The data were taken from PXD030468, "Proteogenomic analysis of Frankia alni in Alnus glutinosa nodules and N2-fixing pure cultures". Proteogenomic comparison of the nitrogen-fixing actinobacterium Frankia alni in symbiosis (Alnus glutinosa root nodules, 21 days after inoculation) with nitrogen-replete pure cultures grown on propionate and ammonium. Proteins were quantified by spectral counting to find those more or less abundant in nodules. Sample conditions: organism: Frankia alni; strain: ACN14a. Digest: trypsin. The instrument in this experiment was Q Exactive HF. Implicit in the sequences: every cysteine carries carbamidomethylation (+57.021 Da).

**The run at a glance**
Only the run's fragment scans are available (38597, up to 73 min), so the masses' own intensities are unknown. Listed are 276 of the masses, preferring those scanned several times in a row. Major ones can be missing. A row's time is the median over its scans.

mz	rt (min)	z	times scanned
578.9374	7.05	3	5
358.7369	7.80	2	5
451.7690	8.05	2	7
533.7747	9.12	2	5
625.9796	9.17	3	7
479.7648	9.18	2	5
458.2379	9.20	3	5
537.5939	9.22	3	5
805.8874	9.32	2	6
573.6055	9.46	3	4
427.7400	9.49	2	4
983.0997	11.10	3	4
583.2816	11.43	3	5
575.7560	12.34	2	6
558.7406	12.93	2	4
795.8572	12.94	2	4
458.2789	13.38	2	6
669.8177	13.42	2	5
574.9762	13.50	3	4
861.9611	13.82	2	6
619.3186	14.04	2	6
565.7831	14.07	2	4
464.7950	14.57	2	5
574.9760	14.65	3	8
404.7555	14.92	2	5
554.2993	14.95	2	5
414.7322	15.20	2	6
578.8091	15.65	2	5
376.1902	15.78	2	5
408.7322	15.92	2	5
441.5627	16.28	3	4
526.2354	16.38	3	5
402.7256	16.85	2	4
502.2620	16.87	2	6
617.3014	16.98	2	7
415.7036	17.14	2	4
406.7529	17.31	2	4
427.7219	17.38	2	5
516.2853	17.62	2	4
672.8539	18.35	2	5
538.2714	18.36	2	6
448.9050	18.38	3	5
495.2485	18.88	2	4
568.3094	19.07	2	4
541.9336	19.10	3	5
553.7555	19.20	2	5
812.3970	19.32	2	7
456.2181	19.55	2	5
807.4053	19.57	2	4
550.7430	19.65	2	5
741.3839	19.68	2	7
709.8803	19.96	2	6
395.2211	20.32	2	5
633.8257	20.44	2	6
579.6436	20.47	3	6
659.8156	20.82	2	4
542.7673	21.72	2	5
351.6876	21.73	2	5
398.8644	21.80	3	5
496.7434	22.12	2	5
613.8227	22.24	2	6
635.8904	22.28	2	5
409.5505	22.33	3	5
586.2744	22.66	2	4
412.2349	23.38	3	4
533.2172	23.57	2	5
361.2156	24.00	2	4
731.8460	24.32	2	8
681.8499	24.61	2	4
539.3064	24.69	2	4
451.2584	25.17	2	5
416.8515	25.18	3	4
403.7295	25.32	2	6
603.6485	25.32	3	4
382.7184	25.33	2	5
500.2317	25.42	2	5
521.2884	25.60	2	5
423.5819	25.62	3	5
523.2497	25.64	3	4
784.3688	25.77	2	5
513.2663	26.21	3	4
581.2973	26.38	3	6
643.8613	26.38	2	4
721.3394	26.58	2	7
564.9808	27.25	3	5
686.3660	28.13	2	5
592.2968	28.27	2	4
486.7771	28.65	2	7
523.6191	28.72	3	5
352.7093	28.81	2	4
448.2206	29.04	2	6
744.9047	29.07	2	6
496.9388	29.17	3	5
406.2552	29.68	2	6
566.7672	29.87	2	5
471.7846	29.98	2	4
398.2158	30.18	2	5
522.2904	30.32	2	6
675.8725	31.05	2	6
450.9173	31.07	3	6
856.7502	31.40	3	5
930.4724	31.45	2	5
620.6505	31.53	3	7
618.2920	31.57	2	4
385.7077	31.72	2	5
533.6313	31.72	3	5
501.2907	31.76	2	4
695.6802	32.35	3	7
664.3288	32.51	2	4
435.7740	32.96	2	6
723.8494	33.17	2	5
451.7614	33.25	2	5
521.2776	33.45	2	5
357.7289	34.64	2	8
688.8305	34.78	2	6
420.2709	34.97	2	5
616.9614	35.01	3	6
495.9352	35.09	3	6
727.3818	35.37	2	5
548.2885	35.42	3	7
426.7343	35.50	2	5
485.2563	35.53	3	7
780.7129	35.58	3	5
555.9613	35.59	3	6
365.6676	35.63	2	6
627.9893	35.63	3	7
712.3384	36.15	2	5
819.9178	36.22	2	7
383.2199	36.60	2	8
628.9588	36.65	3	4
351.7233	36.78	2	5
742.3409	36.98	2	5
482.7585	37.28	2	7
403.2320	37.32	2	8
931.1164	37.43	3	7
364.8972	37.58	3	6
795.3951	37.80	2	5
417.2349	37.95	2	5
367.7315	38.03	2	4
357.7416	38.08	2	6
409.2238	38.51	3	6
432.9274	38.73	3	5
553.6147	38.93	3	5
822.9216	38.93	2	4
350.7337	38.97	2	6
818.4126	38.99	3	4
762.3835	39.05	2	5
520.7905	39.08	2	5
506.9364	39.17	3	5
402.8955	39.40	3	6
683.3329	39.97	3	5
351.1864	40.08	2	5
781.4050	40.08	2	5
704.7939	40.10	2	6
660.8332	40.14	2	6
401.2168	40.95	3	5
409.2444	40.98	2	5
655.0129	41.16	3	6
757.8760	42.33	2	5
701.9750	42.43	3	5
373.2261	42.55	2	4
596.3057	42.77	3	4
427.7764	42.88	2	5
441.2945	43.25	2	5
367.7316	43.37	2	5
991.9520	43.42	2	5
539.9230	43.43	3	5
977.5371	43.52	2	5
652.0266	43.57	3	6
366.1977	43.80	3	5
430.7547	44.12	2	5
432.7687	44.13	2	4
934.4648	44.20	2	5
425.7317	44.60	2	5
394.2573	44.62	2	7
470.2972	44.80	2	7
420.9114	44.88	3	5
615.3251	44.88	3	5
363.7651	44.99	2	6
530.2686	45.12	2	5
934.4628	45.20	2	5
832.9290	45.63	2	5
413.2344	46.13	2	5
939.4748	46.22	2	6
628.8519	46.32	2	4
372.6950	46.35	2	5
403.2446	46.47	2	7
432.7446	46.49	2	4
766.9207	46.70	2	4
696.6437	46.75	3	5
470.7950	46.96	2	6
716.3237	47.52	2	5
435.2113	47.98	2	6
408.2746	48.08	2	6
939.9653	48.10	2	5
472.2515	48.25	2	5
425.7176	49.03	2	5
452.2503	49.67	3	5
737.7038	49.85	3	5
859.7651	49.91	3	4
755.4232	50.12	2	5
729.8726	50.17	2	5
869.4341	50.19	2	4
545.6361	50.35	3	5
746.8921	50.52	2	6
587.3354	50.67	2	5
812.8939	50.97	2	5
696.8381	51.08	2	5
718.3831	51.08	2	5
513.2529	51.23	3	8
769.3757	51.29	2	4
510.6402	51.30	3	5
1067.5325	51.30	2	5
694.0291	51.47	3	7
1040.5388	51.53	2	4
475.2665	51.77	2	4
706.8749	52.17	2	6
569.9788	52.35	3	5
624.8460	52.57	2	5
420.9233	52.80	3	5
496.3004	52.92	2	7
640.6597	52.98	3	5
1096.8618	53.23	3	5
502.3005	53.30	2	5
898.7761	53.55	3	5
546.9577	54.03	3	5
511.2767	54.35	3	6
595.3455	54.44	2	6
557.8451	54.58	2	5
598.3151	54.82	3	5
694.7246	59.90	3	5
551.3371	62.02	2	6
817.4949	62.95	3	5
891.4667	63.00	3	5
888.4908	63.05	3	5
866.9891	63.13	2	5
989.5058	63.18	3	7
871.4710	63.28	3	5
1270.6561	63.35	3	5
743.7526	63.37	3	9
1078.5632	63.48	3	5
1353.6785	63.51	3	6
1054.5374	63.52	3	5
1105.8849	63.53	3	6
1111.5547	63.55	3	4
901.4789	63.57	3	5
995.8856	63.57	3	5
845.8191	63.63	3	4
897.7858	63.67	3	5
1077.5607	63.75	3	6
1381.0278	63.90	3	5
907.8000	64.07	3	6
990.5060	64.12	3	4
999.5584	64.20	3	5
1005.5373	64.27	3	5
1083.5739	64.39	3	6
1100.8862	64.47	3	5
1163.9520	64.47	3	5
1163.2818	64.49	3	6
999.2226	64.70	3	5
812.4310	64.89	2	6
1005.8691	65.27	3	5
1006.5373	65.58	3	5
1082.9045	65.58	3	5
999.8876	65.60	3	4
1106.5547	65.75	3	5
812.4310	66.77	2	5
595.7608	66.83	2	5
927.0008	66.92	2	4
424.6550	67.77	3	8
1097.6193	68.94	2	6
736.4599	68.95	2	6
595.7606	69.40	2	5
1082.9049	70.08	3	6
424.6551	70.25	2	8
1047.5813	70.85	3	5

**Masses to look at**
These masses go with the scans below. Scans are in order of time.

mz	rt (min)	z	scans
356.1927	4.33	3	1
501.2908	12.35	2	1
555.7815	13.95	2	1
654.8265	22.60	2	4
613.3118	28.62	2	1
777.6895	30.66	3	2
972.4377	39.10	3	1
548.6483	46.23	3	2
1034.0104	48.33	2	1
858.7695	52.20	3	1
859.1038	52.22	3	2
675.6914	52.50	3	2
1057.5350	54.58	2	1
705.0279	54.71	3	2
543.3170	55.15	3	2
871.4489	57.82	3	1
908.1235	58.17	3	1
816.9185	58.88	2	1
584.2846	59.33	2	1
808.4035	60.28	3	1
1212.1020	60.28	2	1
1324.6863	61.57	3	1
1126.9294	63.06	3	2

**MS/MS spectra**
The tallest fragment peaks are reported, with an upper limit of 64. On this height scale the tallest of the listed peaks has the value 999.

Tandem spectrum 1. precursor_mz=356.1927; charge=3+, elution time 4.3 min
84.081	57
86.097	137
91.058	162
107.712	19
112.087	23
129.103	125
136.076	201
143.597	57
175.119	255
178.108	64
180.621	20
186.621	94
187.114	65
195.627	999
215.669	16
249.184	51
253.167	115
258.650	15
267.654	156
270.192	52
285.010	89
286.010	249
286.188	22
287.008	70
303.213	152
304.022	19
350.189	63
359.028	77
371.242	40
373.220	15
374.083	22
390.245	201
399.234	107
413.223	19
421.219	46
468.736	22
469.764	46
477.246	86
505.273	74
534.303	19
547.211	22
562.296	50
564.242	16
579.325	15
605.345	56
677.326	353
Top candidate: IREYDSKR [very strong, 99%]
Ions assigned: {"y1": 175.119, "y2": 303.213, "y3": 390.245, "y3++": 195.627, "y4": 505.273, "y7++": 477.246, "b2": 270.192, "b3": 399.234, "b4": 562.296, "b5": 677.326, "y2-NH3": 286.188, "y2-NH3++": 143.597, "y3-NH3": 373.220, "y3-H2O++": 186.621, "y3-NH3++": 187.114, "y7-NH3++": 468.736, "b2-NH3": 253.167, "a3": 371.242, "a4": 534.303, "precursor-H2O+++": 350.189, "internal REYD": 564.242, "Imm-K-NH3": 84.081, "Imm-L/I": 86.097, "Imm-R-NH3": 112.087, "Imm-Y": 136.076}

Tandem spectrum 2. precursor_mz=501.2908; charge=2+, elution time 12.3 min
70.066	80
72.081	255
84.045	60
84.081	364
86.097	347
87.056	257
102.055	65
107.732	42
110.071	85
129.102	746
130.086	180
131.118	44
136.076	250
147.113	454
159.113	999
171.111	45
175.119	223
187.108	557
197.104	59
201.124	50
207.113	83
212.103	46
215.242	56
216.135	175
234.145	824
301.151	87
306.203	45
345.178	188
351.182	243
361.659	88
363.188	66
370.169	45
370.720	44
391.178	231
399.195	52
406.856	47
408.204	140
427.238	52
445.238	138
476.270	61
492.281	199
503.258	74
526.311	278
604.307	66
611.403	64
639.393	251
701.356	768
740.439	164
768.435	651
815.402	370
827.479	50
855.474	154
Top candidate: GRNVVLESK [very strong, 98%]
Ions assigned: {"y1": 147.113, "y2": 234.145, "y3": 363.188, "y4": 476.270, "b4": 427.238, "b5": 526.311, "b6": 639.393, "b7": 768.435, "b8": 855.474, "y1-H2O": 129.102, "y1-NH3": 130.086, "y2-H2O": 216.135, "y3-H2O": 345.178, "b2-NH3": 197.104, "a7": 740.439, "a8": 827.479, "precursor-H2O++": 492.281, "Imm-V": 72.081, "Imm-E-H2O": 84.045, "Imm-K-NH3": 84.081, "Imm-L/I": 86.097, "Imm-N": 87.056, "Imm-E": 102.055}

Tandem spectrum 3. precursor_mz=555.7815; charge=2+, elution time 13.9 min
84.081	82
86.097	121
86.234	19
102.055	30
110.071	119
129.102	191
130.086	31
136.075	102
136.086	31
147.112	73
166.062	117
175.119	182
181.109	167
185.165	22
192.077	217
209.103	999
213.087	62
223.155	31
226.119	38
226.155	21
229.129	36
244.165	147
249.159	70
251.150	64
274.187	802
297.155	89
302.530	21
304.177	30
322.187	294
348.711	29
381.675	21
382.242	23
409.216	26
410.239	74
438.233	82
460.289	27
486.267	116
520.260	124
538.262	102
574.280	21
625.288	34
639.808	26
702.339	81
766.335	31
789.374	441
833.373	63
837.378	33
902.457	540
Top candidate: AHLSSEPDVR [very strong, 99%]
Ions assigned: {"y1": 175.119, "y2": 274.187, "y4": 486.267, "y6": 702.339, "y7": 789.374, "y8": 902.457, "y9++": 520.260, "b2": 209.103, "b3": 322.187, "b4": 409.216, "b6": 625.288, "b8": 837.378, "b3-H2O": 304.177, "a2": 181.109, "internal PD": 213.087, "internal HL-CO": 223.155, "internal HL": 251.150, "Imm-L/I": 86.097, "Imm-E": 102.055, "Imm-H": 110.071}

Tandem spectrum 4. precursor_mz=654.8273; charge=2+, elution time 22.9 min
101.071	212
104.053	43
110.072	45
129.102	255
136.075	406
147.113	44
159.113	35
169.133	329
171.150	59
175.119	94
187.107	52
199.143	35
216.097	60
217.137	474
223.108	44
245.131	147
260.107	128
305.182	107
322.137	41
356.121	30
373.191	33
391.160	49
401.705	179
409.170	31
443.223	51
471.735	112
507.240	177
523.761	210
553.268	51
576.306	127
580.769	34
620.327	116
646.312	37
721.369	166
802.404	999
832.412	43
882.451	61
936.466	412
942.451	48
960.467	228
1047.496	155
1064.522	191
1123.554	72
Top candidate: IMQSQTLSDASK [very strong, 99%]
Ions assigned: {"y1": 147.113, "y3": 305.182, "y5": 507.240, "y6": 620.327, "y7": 721.369, "y9": 936.466, "y10": 1064.522, "b2": 245.131, "b3": 373.191, "b7": 802.404, "y1-H2O": 129.102, "y8-NH3": 832.412, "y10-NH3": 1047.496, "y10-H2O++": 523.761, "a2": 217.137, "precursor-NH3++": 646.312, "internal QS": 216.097, "internal MQ": 260.107, "Imm-Q": 101.071, "Imm-M": 104.053}

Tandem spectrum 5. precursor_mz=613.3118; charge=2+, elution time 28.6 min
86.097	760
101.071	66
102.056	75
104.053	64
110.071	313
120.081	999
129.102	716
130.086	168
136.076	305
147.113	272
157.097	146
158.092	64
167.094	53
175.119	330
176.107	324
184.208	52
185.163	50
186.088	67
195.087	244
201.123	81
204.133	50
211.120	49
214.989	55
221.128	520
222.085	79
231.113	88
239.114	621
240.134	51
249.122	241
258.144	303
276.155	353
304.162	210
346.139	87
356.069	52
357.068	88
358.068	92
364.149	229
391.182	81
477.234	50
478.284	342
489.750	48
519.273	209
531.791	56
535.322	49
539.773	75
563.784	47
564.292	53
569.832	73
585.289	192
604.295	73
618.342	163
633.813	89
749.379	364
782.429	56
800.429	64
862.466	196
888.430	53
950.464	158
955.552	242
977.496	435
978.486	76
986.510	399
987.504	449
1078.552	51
Top candidate: FTDLMVKDEK [very strong, 99%]
Ions assigned: {"y1": 147.113, "y2": 276.155, "y3": 391.182, "y4": 519.273, "y5": 618.342, "y6": 749.379, "y7": 862.466, "y8": 977.496, "y9": 1078.552, "y9++": 539.773, "b2": 249.122, "b3": 364.149, "b4": 477.234, "b8": 950.464, "y1-H2O": 129.102, "y1-NH3": 130.086, "y2-H2O": 258.144, "b2-H2O": 231.113, "b3-H2O": 346.139, "a2": 221.128, "precursor-H2O++": 604.295, "Imm-L/I": 86.097, "Imm-E": 102.056, "Imm-M": 104.053, "Imm-F": 120.081}

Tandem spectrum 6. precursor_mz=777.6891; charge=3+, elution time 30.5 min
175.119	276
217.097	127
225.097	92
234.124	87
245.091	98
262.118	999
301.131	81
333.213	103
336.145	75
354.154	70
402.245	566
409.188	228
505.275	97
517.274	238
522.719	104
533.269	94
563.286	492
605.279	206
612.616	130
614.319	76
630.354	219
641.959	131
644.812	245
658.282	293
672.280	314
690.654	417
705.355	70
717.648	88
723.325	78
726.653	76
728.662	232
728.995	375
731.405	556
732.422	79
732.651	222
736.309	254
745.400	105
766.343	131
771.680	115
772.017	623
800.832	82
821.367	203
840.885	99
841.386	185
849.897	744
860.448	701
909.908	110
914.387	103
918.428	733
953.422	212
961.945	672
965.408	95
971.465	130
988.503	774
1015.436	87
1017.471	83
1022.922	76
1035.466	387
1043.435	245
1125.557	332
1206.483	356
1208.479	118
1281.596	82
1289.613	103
Top candidate: FNFSHGSHEYHQETLDNLR [very strong, 99%]
Ions assigned: {"y1": 175.119, "y3": 402.245, "y4": 517.274, "y5": 630.354, "y6": 731.405, "y7": 860.448, "y8": 988.503, "y9": 1125.557, "y9++": 563.286, "y10++": 644.812, "y14++": 849.897, "y15++": 918.428, "y16++": 961.945, "y17++": 1035.466, "y17+++": 690.654, "y18+++": 728.662, "b2": 262.118, "b3": 409.188, "b8": 914.387, "b9": 1043.435, "b10": 1206.483, "b11++": 672.280, "b12++": 736.309, "b13++": 800.832, "b16++": 965.408, "y8-NH3": 971.465, "y14-H2O++": 840.885, "y14-NH3++": 841.386, "y15-NH3++": 909.908, "y16-NH3++": 953.422, "b2-NH3": 245.091, "a2": 234.124, "a9": 1015.436, "precursor-H2O+++": 771.680, "precursor-NH3+++": 772.017, "internal SH": 225.097, "internal YH": 301.131, "y18+++ isotope": 728.995}

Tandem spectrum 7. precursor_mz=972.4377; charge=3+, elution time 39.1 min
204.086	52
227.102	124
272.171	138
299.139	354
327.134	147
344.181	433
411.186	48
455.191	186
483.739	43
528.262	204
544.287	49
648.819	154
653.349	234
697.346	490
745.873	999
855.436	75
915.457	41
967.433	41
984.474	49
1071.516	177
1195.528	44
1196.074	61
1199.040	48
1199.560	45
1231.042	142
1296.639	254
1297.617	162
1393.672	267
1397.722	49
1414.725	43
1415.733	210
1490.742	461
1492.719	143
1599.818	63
Top candidate: YYQAGSSEM(+15.99)FGSTPPPQSETTPFHPR [strong, 90%]
Ions assigned: {"y2": 272.171, "y5": 653.349, "y7": 855.436, "y8": 984.474, "y9": 1071.516, "y10": 1199.560, "y11": 1296.639, "y11++": 648.819, "y12": 1393.672, "y12++": 697.346, "y13": 1490.742, "y13++": 745.873, "y22++": 1195.528, "y23++": 1231.042, "b2": 327.134, "b3": 455.191, "y8-H2O++": 483.739, "a2": 299.139}

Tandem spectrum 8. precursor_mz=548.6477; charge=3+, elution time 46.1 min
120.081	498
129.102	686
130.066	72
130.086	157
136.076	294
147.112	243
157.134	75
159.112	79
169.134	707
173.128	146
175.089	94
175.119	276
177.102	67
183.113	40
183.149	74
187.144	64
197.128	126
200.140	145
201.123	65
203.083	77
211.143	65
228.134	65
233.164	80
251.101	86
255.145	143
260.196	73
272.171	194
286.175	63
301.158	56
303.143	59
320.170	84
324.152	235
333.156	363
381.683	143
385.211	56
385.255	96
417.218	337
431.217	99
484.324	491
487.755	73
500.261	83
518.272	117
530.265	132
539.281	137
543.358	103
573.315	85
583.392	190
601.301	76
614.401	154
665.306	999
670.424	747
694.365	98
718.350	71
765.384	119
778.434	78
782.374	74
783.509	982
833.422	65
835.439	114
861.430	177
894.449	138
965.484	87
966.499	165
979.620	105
Top candidate: YRPTM(+15.99)PVLSVVIPR [weak, 50%] / YRPTM(+15.99)PVISVVIPR [weak, 50%]
Ions assigned for the leading candidate: {"y1": 175.119, "y2": 272.171, "y3": 385.255, "y4": 484.324, "y5": 583.392, "y6": 670.424, "y7": 783.509, "y9": 979.620, "b2": 320.170, "b4": 518.272, "b5": 665.306, "b5++": 333.156, "b6++": 381.683, "b7": 861.430, "b7++": 431.217, "b8++": 487.755, "y2-NH3": 255.145, "b2-NH3": 303.143, "b4-H2O": 500.261, "b5-H2O++": 324.152, "internal PV-CO": 169.134, "internal LS-CO": 173.128, "internal LS-H2O": 183.113, "internal IP-CO": 183.149, "internal PV": 197.128, "internal LS": 201.123, "internal IP": 211.143, "internal SVV": 286.175, "Imm-Y": 136.076}

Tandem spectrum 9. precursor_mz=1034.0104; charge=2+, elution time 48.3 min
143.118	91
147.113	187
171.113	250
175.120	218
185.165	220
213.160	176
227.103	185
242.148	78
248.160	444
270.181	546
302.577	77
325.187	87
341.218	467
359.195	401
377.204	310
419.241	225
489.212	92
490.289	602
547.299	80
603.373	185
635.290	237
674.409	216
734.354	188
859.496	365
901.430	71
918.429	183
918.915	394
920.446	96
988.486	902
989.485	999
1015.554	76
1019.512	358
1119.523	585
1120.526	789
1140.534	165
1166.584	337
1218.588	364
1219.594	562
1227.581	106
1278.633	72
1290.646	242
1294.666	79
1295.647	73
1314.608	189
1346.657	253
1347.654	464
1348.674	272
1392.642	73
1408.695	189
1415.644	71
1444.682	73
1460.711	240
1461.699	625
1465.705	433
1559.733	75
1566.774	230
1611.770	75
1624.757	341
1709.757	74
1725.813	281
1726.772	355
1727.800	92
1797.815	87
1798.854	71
Top candidate: GLVACTGNQFCGQAIIETK [strong, 90%]
Ions assigned: {"y1": 147.113, "y2": 248.160, "y3": 377.204, "y4": 490.289, "y5": 603.373, "y6": 674.409, "y8": 859.496, "y9": 1019.512, "y10": 1166.584, "y11": 1294.666, "y12": 1408.695, "y13": 1465.705, "y14": 1566.774, "y15": 1726.772, "y16": 1797.815, "b2": 171.113, "b3": 270.181, "b4": 341.218, "b9": 901.430, "y3-H2O": 359.195, "y15-NH3": 1709.757, "b15-H2O": 1559.733, "a2": 143.118}

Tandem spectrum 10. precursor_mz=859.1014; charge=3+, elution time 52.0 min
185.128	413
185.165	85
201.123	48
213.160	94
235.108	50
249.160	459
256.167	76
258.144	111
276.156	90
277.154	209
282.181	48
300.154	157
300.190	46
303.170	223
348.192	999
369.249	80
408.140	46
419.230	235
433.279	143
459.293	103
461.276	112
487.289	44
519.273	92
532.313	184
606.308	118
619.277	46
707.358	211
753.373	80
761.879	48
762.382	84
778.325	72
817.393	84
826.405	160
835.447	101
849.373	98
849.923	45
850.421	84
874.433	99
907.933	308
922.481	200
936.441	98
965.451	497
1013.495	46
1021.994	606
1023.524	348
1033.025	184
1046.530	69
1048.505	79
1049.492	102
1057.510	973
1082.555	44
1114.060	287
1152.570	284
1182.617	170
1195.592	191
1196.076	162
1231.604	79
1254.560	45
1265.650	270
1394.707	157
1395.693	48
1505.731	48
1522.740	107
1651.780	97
Top candidate: LAYIALDYEQELETAKSSSSVEK with an M+1 precursor [very strong, 99%]
Ions assigned: {"y2": 276.156, "y9": 922.481, "y10": 1023.524, "y11": 1152.570, "y12": 1265.650, "y13": 1394.707, "y14": 1522.740, "y14++": 761.879, "y15": 1651.780, "y15++": 826.405, "y16++": 907.933, "y17++": 965.451, "y18++": 1021.994, "y19++": 1057.510, "y20++": 1114.060, "y21++": 1195.592, "b2": 185.128, "b3": 348.192, "b4": 461.276, "b5": 532.313, "b18++": 1013.495, "y2-H2O": 258.144, "y14-NH3": 1505.731, "y14-NH3++": 753.373, "y15-H2O++": 817.393, "b19-NH3++": 1048.505, "a4": 433.279, "internal AY": 235.108, "internal YI-CO": 249.160, "internal YI": 277.154, "internal ALD": 300.154, "internal DYE": 408.140, "internal AYIA": 419.230, "y14++ isotope": 762.382}

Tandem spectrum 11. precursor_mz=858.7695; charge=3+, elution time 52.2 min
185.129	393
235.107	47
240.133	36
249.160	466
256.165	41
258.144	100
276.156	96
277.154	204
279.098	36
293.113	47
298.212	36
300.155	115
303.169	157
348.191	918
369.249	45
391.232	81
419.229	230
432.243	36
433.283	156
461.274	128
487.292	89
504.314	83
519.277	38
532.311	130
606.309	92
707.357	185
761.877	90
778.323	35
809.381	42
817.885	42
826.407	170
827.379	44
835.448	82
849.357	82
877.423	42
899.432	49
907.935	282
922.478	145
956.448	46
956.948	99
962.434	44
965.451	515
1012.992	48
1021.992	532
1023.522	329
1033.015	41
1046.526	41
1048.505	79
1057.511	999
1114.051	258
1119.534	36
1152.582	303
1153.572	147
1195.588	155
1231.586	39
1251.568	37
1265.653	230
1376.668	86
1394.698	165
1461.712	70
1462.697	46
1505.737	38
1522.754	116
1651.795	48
Top candidate: LAYIALDYEQELETAKSSSSVEK [very strong, 99%]
Ions assigned: {"y2": 276.156, "y9": 922.478, "y10": 1023.522, "y11": 1152.582, "y12": 1265.653, "y13": 1394.698, "y14": 1522.754, "y14++": 761.877, "y15": 1651.795, "y15++": 826.407, "y16++": 907.935, "y17++": 965.451, "y18++": 1021.992, "y19++": 1057.511, "y20++": 1114.051, "y21++": 1195.588, "b2": 185.129, "b3": 348.191, "b4": 461.274, "b5": 532.311, "y2-H2O": 258.144, "y13-H2O": 1376.668, "y14-NH3": 1505.737, "y15-NH3++": 817.885, "y16-NH3++": 899.432, "y17-H2O++": 956.448, "y17-NH3++": 956.948, "y18-H2O++": 1012.992, "b19-NH3++": 1048.505, "a4": 433.283, "a5": 504.314, "internal AY": 235.107, "internal YI-CO": 249.160, "internal YI": 277.154, "internal DY": 279.098, "internal YE": 293.113, "internal IAL": 298.212, "internal ALD": 300.155, "internal AYIA": 419.229}

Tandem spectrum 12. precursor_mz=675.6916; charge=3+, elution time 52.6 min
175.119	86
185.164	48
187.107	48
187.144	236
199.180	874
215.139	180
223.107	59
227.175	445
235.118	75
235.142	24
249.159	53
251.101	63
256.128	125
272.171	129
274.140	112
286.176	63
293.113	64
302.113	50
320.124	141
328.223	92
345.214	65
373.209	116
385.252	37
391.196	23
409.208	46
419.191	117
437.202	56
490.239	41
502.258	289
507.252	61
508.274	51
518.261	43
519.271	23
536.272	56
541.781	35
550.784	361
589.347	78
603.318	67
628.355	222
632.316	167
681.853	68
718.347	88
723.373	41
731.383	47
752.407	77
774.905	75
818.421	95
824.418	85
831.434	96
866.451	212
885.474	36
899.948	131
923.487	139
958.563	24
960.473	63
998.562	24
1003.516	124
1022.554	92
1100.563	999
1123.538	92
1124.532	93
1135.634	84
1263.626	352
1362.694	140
Top candidate: ILYSSVVYPHNYGFIPR [very strong, 99%]
Ions assigned: {"y1": 175.119, "y2": 272.171, "y3": 385.252, "y5": 589.347, "y6": 752.407, "y7": 866.451, "y8": 1003.516, "y8++": 502.258, "y9": 1100.563, "y9++": 550.784, "y10": 1263.626, "y10++": 632.316, "y11": 1362.694, "y11++": 681.853, "y12++": 731.383, "y13++": 774.905, "y14++": 818.421, "y15++": 899.948, "b2": 227.175, "b9": 1022.554, "a2": 199.180, "internal SV": 187.107, "internal YS-CO": 223.107, "internal PH": 235.118, "internal YS": 251.101, "internal SSV-H2O": 256.128, "internal SSV": 274.140, "internal SVV": 286.176, "internal SSVV": 373.209, "internal YSSV": 437.202}

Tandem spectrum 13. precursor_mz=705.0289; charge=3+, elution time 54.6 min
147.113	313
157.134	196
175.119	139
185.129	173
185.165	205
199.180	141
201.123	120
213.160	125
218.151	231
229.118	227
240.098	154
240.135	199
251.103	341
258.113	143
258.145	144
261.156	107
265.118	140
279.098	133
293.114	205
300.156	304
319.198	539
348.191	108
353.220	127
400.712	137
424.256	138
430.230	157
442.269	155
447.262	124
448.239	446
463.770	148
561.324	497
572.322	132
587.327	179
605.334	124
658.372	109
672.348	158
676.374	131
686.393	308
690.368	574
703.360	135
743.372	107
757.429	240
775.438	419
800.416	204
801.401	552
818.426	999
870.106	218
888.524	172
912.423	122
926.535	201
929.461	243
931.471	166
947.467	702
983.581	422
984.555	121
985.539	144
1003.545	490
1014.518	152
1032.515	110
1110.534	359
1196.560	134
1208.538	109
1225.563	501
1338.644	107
Top candidate: EKLAYVALDYEQELETAK [very strong, 99%]
Ions assigned: {"y1": 147.113, "y2": 218.151, "y3": 319.198, "y4": 448.239, "y5": 561.324, "y6": 690.368, "y7": 818.426, "y8": 947.467, "y9": 1110.534, "y10": 1225.563, "y11": 1338.644, "b2": 258.145, "b4": 442.269, "b5": 605.334, "b7": 775.438, "b8": 888.524, "b9": 1003.545, "y2-NH3": 201.123, "y4-H2O": 430.230, "y6-H2O": 672.348, "y7-H2O": 800.416, "y7-NH3": 801.401, "y7-H2O++": 400.712, "y8-H2O": 929.461, "y10-NH3": 1208.538, "b2-H2O": 240.135, "b3-H2O": 353.220, "b4-H2O": 424.256, "b5-H2O": 587.327, "b6-H2O": 686.393, "b7-H2O": 757.429, "b9-H2O": 985.539, "b12-H2O++": 703.360, "internal LA-CO": 157.134, "internal LA": 185.129, "internal LD": 229.118, "internal DY-CO": 251.103, "internal YE-CO": 265.118, "internal DY": 279.098, "internal YE": 293.114, "internal ALD": 300.156, "internal LAY": 348.191, "internal LAYV": 447.262}

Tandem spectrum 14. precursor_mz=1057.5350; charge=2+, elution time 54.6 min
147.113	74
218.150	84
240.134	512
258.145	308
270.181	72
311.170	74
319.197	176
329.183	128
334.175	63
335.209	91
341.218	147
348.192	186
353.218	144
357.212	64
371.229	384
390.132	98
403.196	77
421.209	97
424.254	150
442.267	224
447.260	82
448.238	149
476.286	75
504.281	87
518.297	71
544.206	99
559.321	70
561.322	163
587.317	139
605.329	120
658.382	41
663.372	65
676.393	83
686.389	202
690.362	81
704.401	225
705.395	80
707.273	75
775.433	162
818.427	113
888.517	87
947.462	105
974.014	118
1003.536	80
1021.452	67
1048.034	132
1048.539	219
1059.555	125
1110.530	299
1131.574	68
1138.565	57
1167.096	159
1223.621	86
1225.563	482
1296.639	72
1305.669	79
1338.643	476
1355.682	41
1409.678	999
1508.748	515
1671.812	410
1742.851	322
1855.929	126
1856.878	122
Top candidate: EKLAYVALDYEQELETAK with an M+1 precursor [very strong, 99%]
Ions assigned: {"y1": 147.113, "y2": 218.150, "y3": 319.197, "y4": 448.238, "y5": 561.322, "y6": 690.362, "y7": 818.427, "y8": 947.462, "y9": 1110.530, "y10": 1225.563, "y11": 1338.643, "y12": 1409.678, "y13": 1508.748, "y14": 1671.812, "y15": 1742.851, "y16": 1855.929, "b2": 258.145, "b3": 371.229, "b4": 442.267, "b5": 605.329, "b6": 704.401, "b7": 775.433, "b8": 888.517, "b9": 1003.536, "b2-H2O": 240.134, "b3-H2O": 353.218, "b4-H2O": 424.254, "b5-H2O": 587.317, "b6-H2O": 686.389, "precursor-H2O++": 1048.034, "internal AYV": 334.175, "internal LAY": 348.192, "internal LAYV": 447.260, "internal KLAY": 476.286, "precursor-H2O++ isotope": 1048.539}

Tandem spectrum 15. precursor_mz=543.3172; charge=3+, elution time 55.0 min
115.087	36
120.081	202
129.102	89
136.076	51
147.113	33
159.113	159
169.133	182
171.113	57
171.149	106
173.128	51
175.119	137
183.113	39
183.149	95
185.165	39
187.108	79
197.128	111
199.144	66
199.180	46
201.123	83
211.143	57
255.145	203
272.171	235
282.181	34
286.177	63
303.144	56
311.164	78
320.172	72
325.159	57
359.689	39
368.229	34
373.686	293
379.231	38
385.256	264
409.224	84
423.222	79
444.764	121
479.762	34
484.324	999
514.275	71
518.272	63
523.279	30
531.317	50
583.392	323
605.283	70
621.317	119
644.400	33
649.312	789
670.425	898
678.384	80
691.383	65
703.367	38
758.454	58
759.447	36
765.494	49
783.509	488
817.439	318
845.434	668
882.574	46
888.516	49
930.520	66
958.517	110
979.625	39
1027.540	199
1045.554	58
Top candidate: YRPTMPVLSVVIPR [weak, 50%] / YRPTMPVISVVIPR [weak, 50%]
Ions assigned for the leading candidate: {"y1": 175.119, "y2": 272.171, "y3": 385.256, "y4": 484.324, "y5": 583.392, "y6": 670.425, "y7": 783.509, "y8": 882.574, "y9": 979.625, "b2": 320.172, "b4": 518.272, "b5": 649.312, "b5++": 325.159, "b6++": 373.686, "b7": 845.434, "b7++": 423.222, "b8": 958.517, "b8++": 479.762, "b9": 1045.554, "b9++": 523.279, "y2-NH3": 255.145, "y3-NH3": 368.229, "y7-H2O": 765.494, "b2-NH3": 303.144, "b9-H2O": 1027.540, "b9-H2O++": 514.275, "a5": 621.317, "a7": 817.439, "a8": 930.520, "internal SV-CO": 159.113, "internal PV-CO": 169.133, "internal VV-CO": 171.149, "internal LS-CO": 173.128, "internal LS-H2O": 183.113, "internal IP-CO": 183.149, "internal SV": 187.108, "internal PV": 197.128, "internal VV": 199.144, "internal LS": 201.123, "internal IP": 211.143, "internal SVV": 286.177, "Imm-Y": 136.076}

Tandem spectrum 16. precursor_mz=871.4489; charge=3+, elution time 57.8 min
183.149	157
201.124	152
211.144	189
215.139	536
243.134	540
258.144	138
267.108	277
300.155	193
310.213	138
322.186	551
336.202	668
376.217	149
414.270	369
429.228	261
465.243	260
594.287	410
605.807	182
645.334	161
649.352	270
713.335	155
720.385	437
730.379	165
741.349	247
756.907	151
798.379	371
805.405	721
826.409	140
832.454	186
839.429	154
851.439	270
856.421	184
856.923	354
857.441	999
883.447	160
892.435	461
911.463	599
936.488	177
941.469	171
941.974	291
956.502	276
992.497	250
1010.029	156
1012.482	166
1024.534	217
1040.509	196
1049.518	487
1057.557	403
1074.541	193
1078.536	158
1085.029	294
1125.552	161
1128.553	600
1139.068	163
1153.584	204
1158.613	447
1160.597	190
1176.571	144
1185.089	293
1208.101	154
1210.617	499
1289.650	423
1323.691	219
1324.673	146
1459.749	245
Top candidate: VVHEEFGILEGLMTTVHATTATQK [very strong, 99%]
Ions assigned: {"y3": 376.217, "y6": 649.352, "y7": 720.385, "y8": 857.441, "y8++": 429.228, "y9": 956.502, "y10": 1057.557, "y11": 1158.613, "y12": 1289.650, "y12++": 645.334, "y14": 1459.749, "y14++": 730.379, "y16++": 851.439, "y18++": 936.488, "y19++": 1010.029, "y20++": 1074.541, "y21++": 1139.068, "y22+++": 805.405, "b3": 336.202, "b4": 465.243, "b5": 594.287, "b6": 741.349, "b7": 798.379, "b8": 911.463, "b9": 1024.534, "b10": 1153.584, "b11": 1210.617, "b11++": 605.807, "b12": 1323.691, "y2-NH3": 258.144, "y8-H2O": 839.429, "b22-H2O++": 1160.597, "internal TV": 201.124, "internal LE-CO": 215.139, "internal LE": 243.134, "internal HE": 267.108, "internal LEG": 300.155}

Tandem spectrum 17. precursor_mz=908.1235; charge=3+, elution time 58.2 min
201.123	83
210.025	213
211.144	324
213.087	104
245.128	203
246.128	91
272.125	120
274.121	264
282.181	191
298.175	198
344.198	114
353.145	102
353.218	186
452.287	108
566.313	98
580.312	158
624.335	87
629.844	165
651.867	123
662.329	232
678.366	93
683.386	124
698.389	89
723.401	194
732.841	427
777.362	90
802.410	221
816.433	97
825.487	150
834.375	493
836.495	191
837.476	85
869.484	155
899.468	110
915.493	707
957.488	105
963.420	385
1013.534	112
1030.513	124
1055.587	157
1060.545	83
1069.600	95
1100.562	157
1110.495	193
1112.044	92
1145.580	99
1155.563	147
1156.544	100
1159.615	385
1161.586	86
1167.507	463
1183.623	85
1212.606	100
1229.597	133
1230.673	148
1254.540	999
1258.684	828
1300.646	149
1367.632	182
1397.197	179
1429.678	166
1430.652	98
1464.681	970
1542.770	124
Top candidate: unidentified

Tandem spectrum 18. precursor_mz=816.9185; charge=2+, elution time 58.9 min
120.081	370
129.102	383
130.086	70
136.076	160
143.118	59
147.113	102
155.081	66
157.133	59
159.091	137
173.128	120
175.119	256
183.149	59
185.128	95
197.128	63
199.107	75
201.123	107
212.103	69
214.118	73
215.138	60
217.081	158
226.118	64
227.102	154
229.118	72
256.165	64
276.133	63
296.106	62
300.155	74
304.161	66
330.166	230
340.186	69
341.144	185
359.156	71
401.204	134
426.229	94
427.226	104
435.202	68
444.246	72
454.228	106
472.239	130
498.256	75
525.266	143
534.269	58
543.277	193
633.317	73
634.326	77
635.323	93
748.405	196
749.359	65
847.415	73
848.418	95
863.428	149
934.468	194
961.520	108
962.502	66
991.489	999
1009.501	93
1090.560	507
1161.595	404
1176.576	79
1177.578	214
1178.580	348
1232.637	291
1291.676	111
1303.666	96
Top candidate: no confident match

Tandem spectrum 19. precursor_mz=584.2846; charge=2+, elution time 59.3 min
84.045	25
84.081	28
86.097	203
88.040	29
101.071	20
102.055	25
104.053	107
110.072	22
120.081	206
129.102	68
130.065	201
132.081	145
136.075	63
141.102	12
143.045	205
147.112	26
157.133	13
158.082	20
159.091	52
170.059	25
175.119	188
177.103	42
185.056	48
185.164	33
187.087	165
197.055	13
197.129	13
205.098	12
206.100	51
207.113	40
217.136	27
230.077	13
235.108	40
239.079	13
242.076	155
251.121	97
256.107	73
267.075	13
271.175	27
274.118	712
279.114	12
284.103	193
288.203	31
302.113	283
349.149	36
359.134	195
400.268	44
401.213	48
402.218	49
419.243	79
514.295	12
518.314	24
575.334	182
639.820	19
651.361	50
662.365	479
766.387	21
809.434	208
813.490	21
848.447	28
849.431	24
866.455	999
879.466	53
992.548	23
Top candidate: DWGFSGVMLR [very strong, 99%]
Ions assigned: {"y1": 175.119, "y2": 288.203, "y3": 419.243, "y4": 518.314, "y5": 575.334, "y6": 662.365, "y7": 809.434, "y8": 866.455, "b2": 302.113, "b3": 359.134, "y2-NH3": 271.175, "y3-NH3": 402.218, "y8-H2O": 848.447, "y8-NH3": 849.431, "b2-H2O": 284.103, "a1": 88.040, "a2": 274.118, "internal GF-CO": 177.103, "internal GF": 205.098, "internal FS-CO": 207.113, "internal FS": 235.108, "internal GFSG": 349.149, "Imm-L/I": 86.097, "Imm-M": 104.053, "Imm-F": 120.081, "Imm-W": 159.091}

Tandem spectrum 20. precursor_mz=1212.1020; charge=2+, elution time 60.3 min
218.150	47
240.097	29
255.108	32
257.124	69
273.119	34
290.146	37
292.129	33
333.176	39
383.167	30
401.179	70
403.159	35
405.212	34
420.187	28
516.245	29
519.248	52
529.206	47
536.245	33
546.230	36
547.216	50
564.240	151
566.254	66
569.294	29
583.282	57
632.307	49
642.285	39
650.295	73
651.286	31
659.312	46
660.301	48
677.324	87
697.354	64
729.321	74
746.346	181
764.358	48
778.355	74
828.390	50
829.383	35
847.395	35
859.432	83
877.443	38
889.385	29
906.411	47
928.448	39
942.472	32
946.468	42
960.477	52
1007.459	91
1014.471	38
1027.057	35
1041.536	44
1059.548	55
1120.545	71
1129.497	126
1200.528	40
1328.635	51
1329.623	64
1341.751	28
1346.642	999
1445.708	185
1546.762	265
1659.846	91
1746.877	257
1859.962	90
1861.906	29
Top candidate: GSQQYISLTVPELTQQMWDAK [very strong, 99%]
Ions assigned: {"y2": 218.150, "y3": 333.176, "y5": 650.295, "y6": 778.355, "y7": 906.411, "y8": 1007.459, "y9": 1120.545, "y11": 1346.642, "y12": 1445.708, "y13": 1546.762, "y14": 1659.846, "y15": 1746.877, "y16": 1859.962, "b3": 273.119, "b4": 401.179, "b5": 564.240, "b6": 677.324, "b7": 764.358, "b8": 877.443, "y7-NH3": 889.385, "y11-H2O": 1328.635, "y11-NH3": 1329.623, "b3-H2O": 255.108, "b4-H2O": 383.167, "b5-H2O": 546.230, "b5-NH3": 547.216, "b6-H2O": 659.312, "b6-NH3": 660.301, "b7-H2O": 746.346, "b8-H2O": 859.432, "b9-H2O": 960.477, "b10-H2O": 1059.548, "a5": 536.245, "internal QQ": 257.124, "internal QY": 292.129, "internal QYI": 405.212, "internal QQY": 420.187, "internal PELTQ": 569.294, "internal PELTQQ": 697.354}

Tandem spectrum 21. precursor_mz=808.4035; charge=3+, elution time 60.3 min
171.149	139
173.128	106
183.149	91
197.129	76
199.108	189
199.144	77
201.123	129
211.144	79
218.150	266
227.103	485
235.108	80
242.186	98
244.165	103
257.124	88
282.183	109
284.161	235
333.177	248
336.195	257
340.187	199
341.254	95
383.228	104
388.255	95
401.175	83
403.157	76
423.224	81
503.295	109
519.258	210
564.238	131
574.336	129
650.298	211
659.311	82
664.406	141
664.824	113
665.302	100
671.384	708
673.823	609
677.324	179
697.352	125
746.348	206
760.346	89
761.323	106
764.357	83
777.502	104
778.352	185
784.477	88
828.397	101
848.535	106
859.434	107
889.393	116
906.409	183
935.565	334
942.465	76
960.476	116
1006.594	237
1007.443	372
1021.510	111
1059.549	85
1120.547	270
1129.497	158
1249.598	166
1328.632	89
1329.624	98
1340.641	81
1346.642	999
The same neutral mass as scan 20, in a different charge state and at about the same time. Recurring here: that scan's y2, y3, y5, y6, y7, y8, y9 and y11.
Top candidate: GSQQYISLTVPELTQQMWDAK [very strong, 99%]
Ions assigned: {"y2": 218.150, "y3": 333.177, "y4": 519.258, "y5": 650.298, "y6": 778.352, "y7": 906.409, "y8": 1007.443, "y9": 1120.547, "y10": 1249.598, "y11": 1346.642, "y11++": 673.823, "b4": 401.175, "b5": 564.238, "b6": 677.324, "b7": 764.357, "y2-NH3": 201.123, "y6-H2O": 760.346, "y6-NH3": 761.323, "y7-NH3": 889.393, "y11-H2O": 1328.632, "y11-NH3": 1329.624, "y11-H2O++": 664.824, "y11-NH3++": 665.302, "b6-H2O": 659.311, "b7-H2O": 746.348, "b8-H2O": 859.434, "b9-H2O": 960.476, "b10-H2O": 1059.549, "internal VP": 197.129, "internal PE-CO": 199.108, "internal PE": 227.103, "internal QQ": 257.124, "internal PEL": 340.187, "internal PELTQQ": 697.352}

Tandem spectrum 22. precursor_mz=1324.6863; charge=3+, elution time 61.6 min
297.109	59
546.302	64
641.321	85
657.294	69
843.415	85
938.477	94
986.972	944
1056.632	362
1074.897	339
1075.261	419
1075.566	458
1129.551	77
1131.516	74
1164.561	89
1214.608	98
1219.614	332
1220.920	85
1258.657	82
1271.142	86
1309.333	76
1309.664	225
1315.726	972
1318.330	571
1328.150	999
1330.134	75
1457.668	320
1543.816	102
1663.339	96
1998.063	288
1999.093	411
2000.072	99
Top candidate: VVDSMTDNLRPTRAEATDVANAVLDGSDAILLGAETLR with an M+2 precursor [weak, 60%] / none of these [weak, 40%]
Ions assigned: {"y10": 1056.632, "y13": 1315.726, "y15": 1543.816, "y20": 1998.063, "y35+++": 1219.614, "b15++": 843.415, "b18++": 986.972, "b22++": 1164.561, "b25++": 1328.150, "b28++": 1457.668, "precursor-NH3+++": 1318.330}

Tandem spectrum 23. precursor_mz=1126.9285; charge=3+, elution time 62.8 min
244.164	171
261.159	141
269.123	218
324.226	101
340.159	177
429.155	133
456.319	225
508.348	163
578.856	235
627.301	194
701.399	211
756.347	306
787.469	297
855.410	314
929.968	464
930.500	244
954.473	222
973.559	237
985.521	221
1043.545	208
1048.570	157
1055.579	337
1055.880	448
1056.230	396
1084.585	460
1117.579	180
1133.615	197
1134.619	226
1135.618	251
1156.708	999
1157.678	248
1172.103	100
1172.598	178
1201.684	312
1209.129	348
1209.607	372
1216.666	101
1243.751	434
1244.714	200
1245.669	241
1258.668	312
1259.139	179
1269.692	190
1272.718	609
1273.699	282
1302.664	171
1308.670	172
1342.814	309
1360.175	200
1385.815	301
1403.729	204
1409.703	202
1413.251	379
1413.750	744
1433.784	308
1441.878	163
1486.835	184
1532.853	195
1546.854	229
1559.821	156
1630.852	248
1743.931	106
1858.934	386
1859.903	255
Top candidate: unknown

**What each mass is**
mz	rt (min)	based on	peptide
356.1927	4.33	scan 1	IREYDSKR
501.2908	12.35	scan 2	GRNVVLESK
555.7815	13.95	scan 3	AHLSSEPDVR
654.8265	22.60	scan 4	IMQSQTLSDASK
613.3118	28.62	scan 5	FTDLMVKDEK
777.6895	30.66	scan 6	FNFSHGSHEYHQETLDNLR
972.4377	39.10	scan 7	YYQAGSSEM(+15.99)FGSTPPPQSETTPFHPR
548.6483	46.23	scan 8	YRPTM(+15.99)PVLSVVIPR (I or L uncertain)
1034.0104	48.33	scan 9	GLVACTGNQFCGQAIIETK
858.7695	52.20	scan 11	LAYIALDYEQELETAKSSSSVEK
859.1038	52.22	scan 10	LAYIALDYEQELETAKSSSSVEK with an M+1 precursor
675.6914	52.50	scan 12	ILYSSVVYPHNYGFIPR
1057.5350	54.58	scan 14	EKLAYVALDYEQELETAK with an M+1 precursor
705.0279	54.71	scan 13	EKLAYVALDYEQELETAK
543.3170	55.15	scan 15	YRPTMPVLSVVIPR (I or L uncertain)
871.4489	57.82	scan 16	VVHEEFGILEGLMTTVHATTATQK
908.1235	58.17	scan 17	unlabelled
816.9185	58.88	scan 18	unlabelled
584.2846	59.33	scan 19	DWGFSGVMLR
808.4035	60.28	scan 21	GSQQYISLTVPELTQQMWDAK
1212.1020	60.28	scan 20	GSQQYISLTVPELTQQMWDAK
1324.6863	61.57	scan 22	VVDSMTDNLRPTRAEATDVANAVLDGSDAILLGAETLR with an M+2 precursor (uncertain)
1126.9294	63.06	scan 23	unlabelled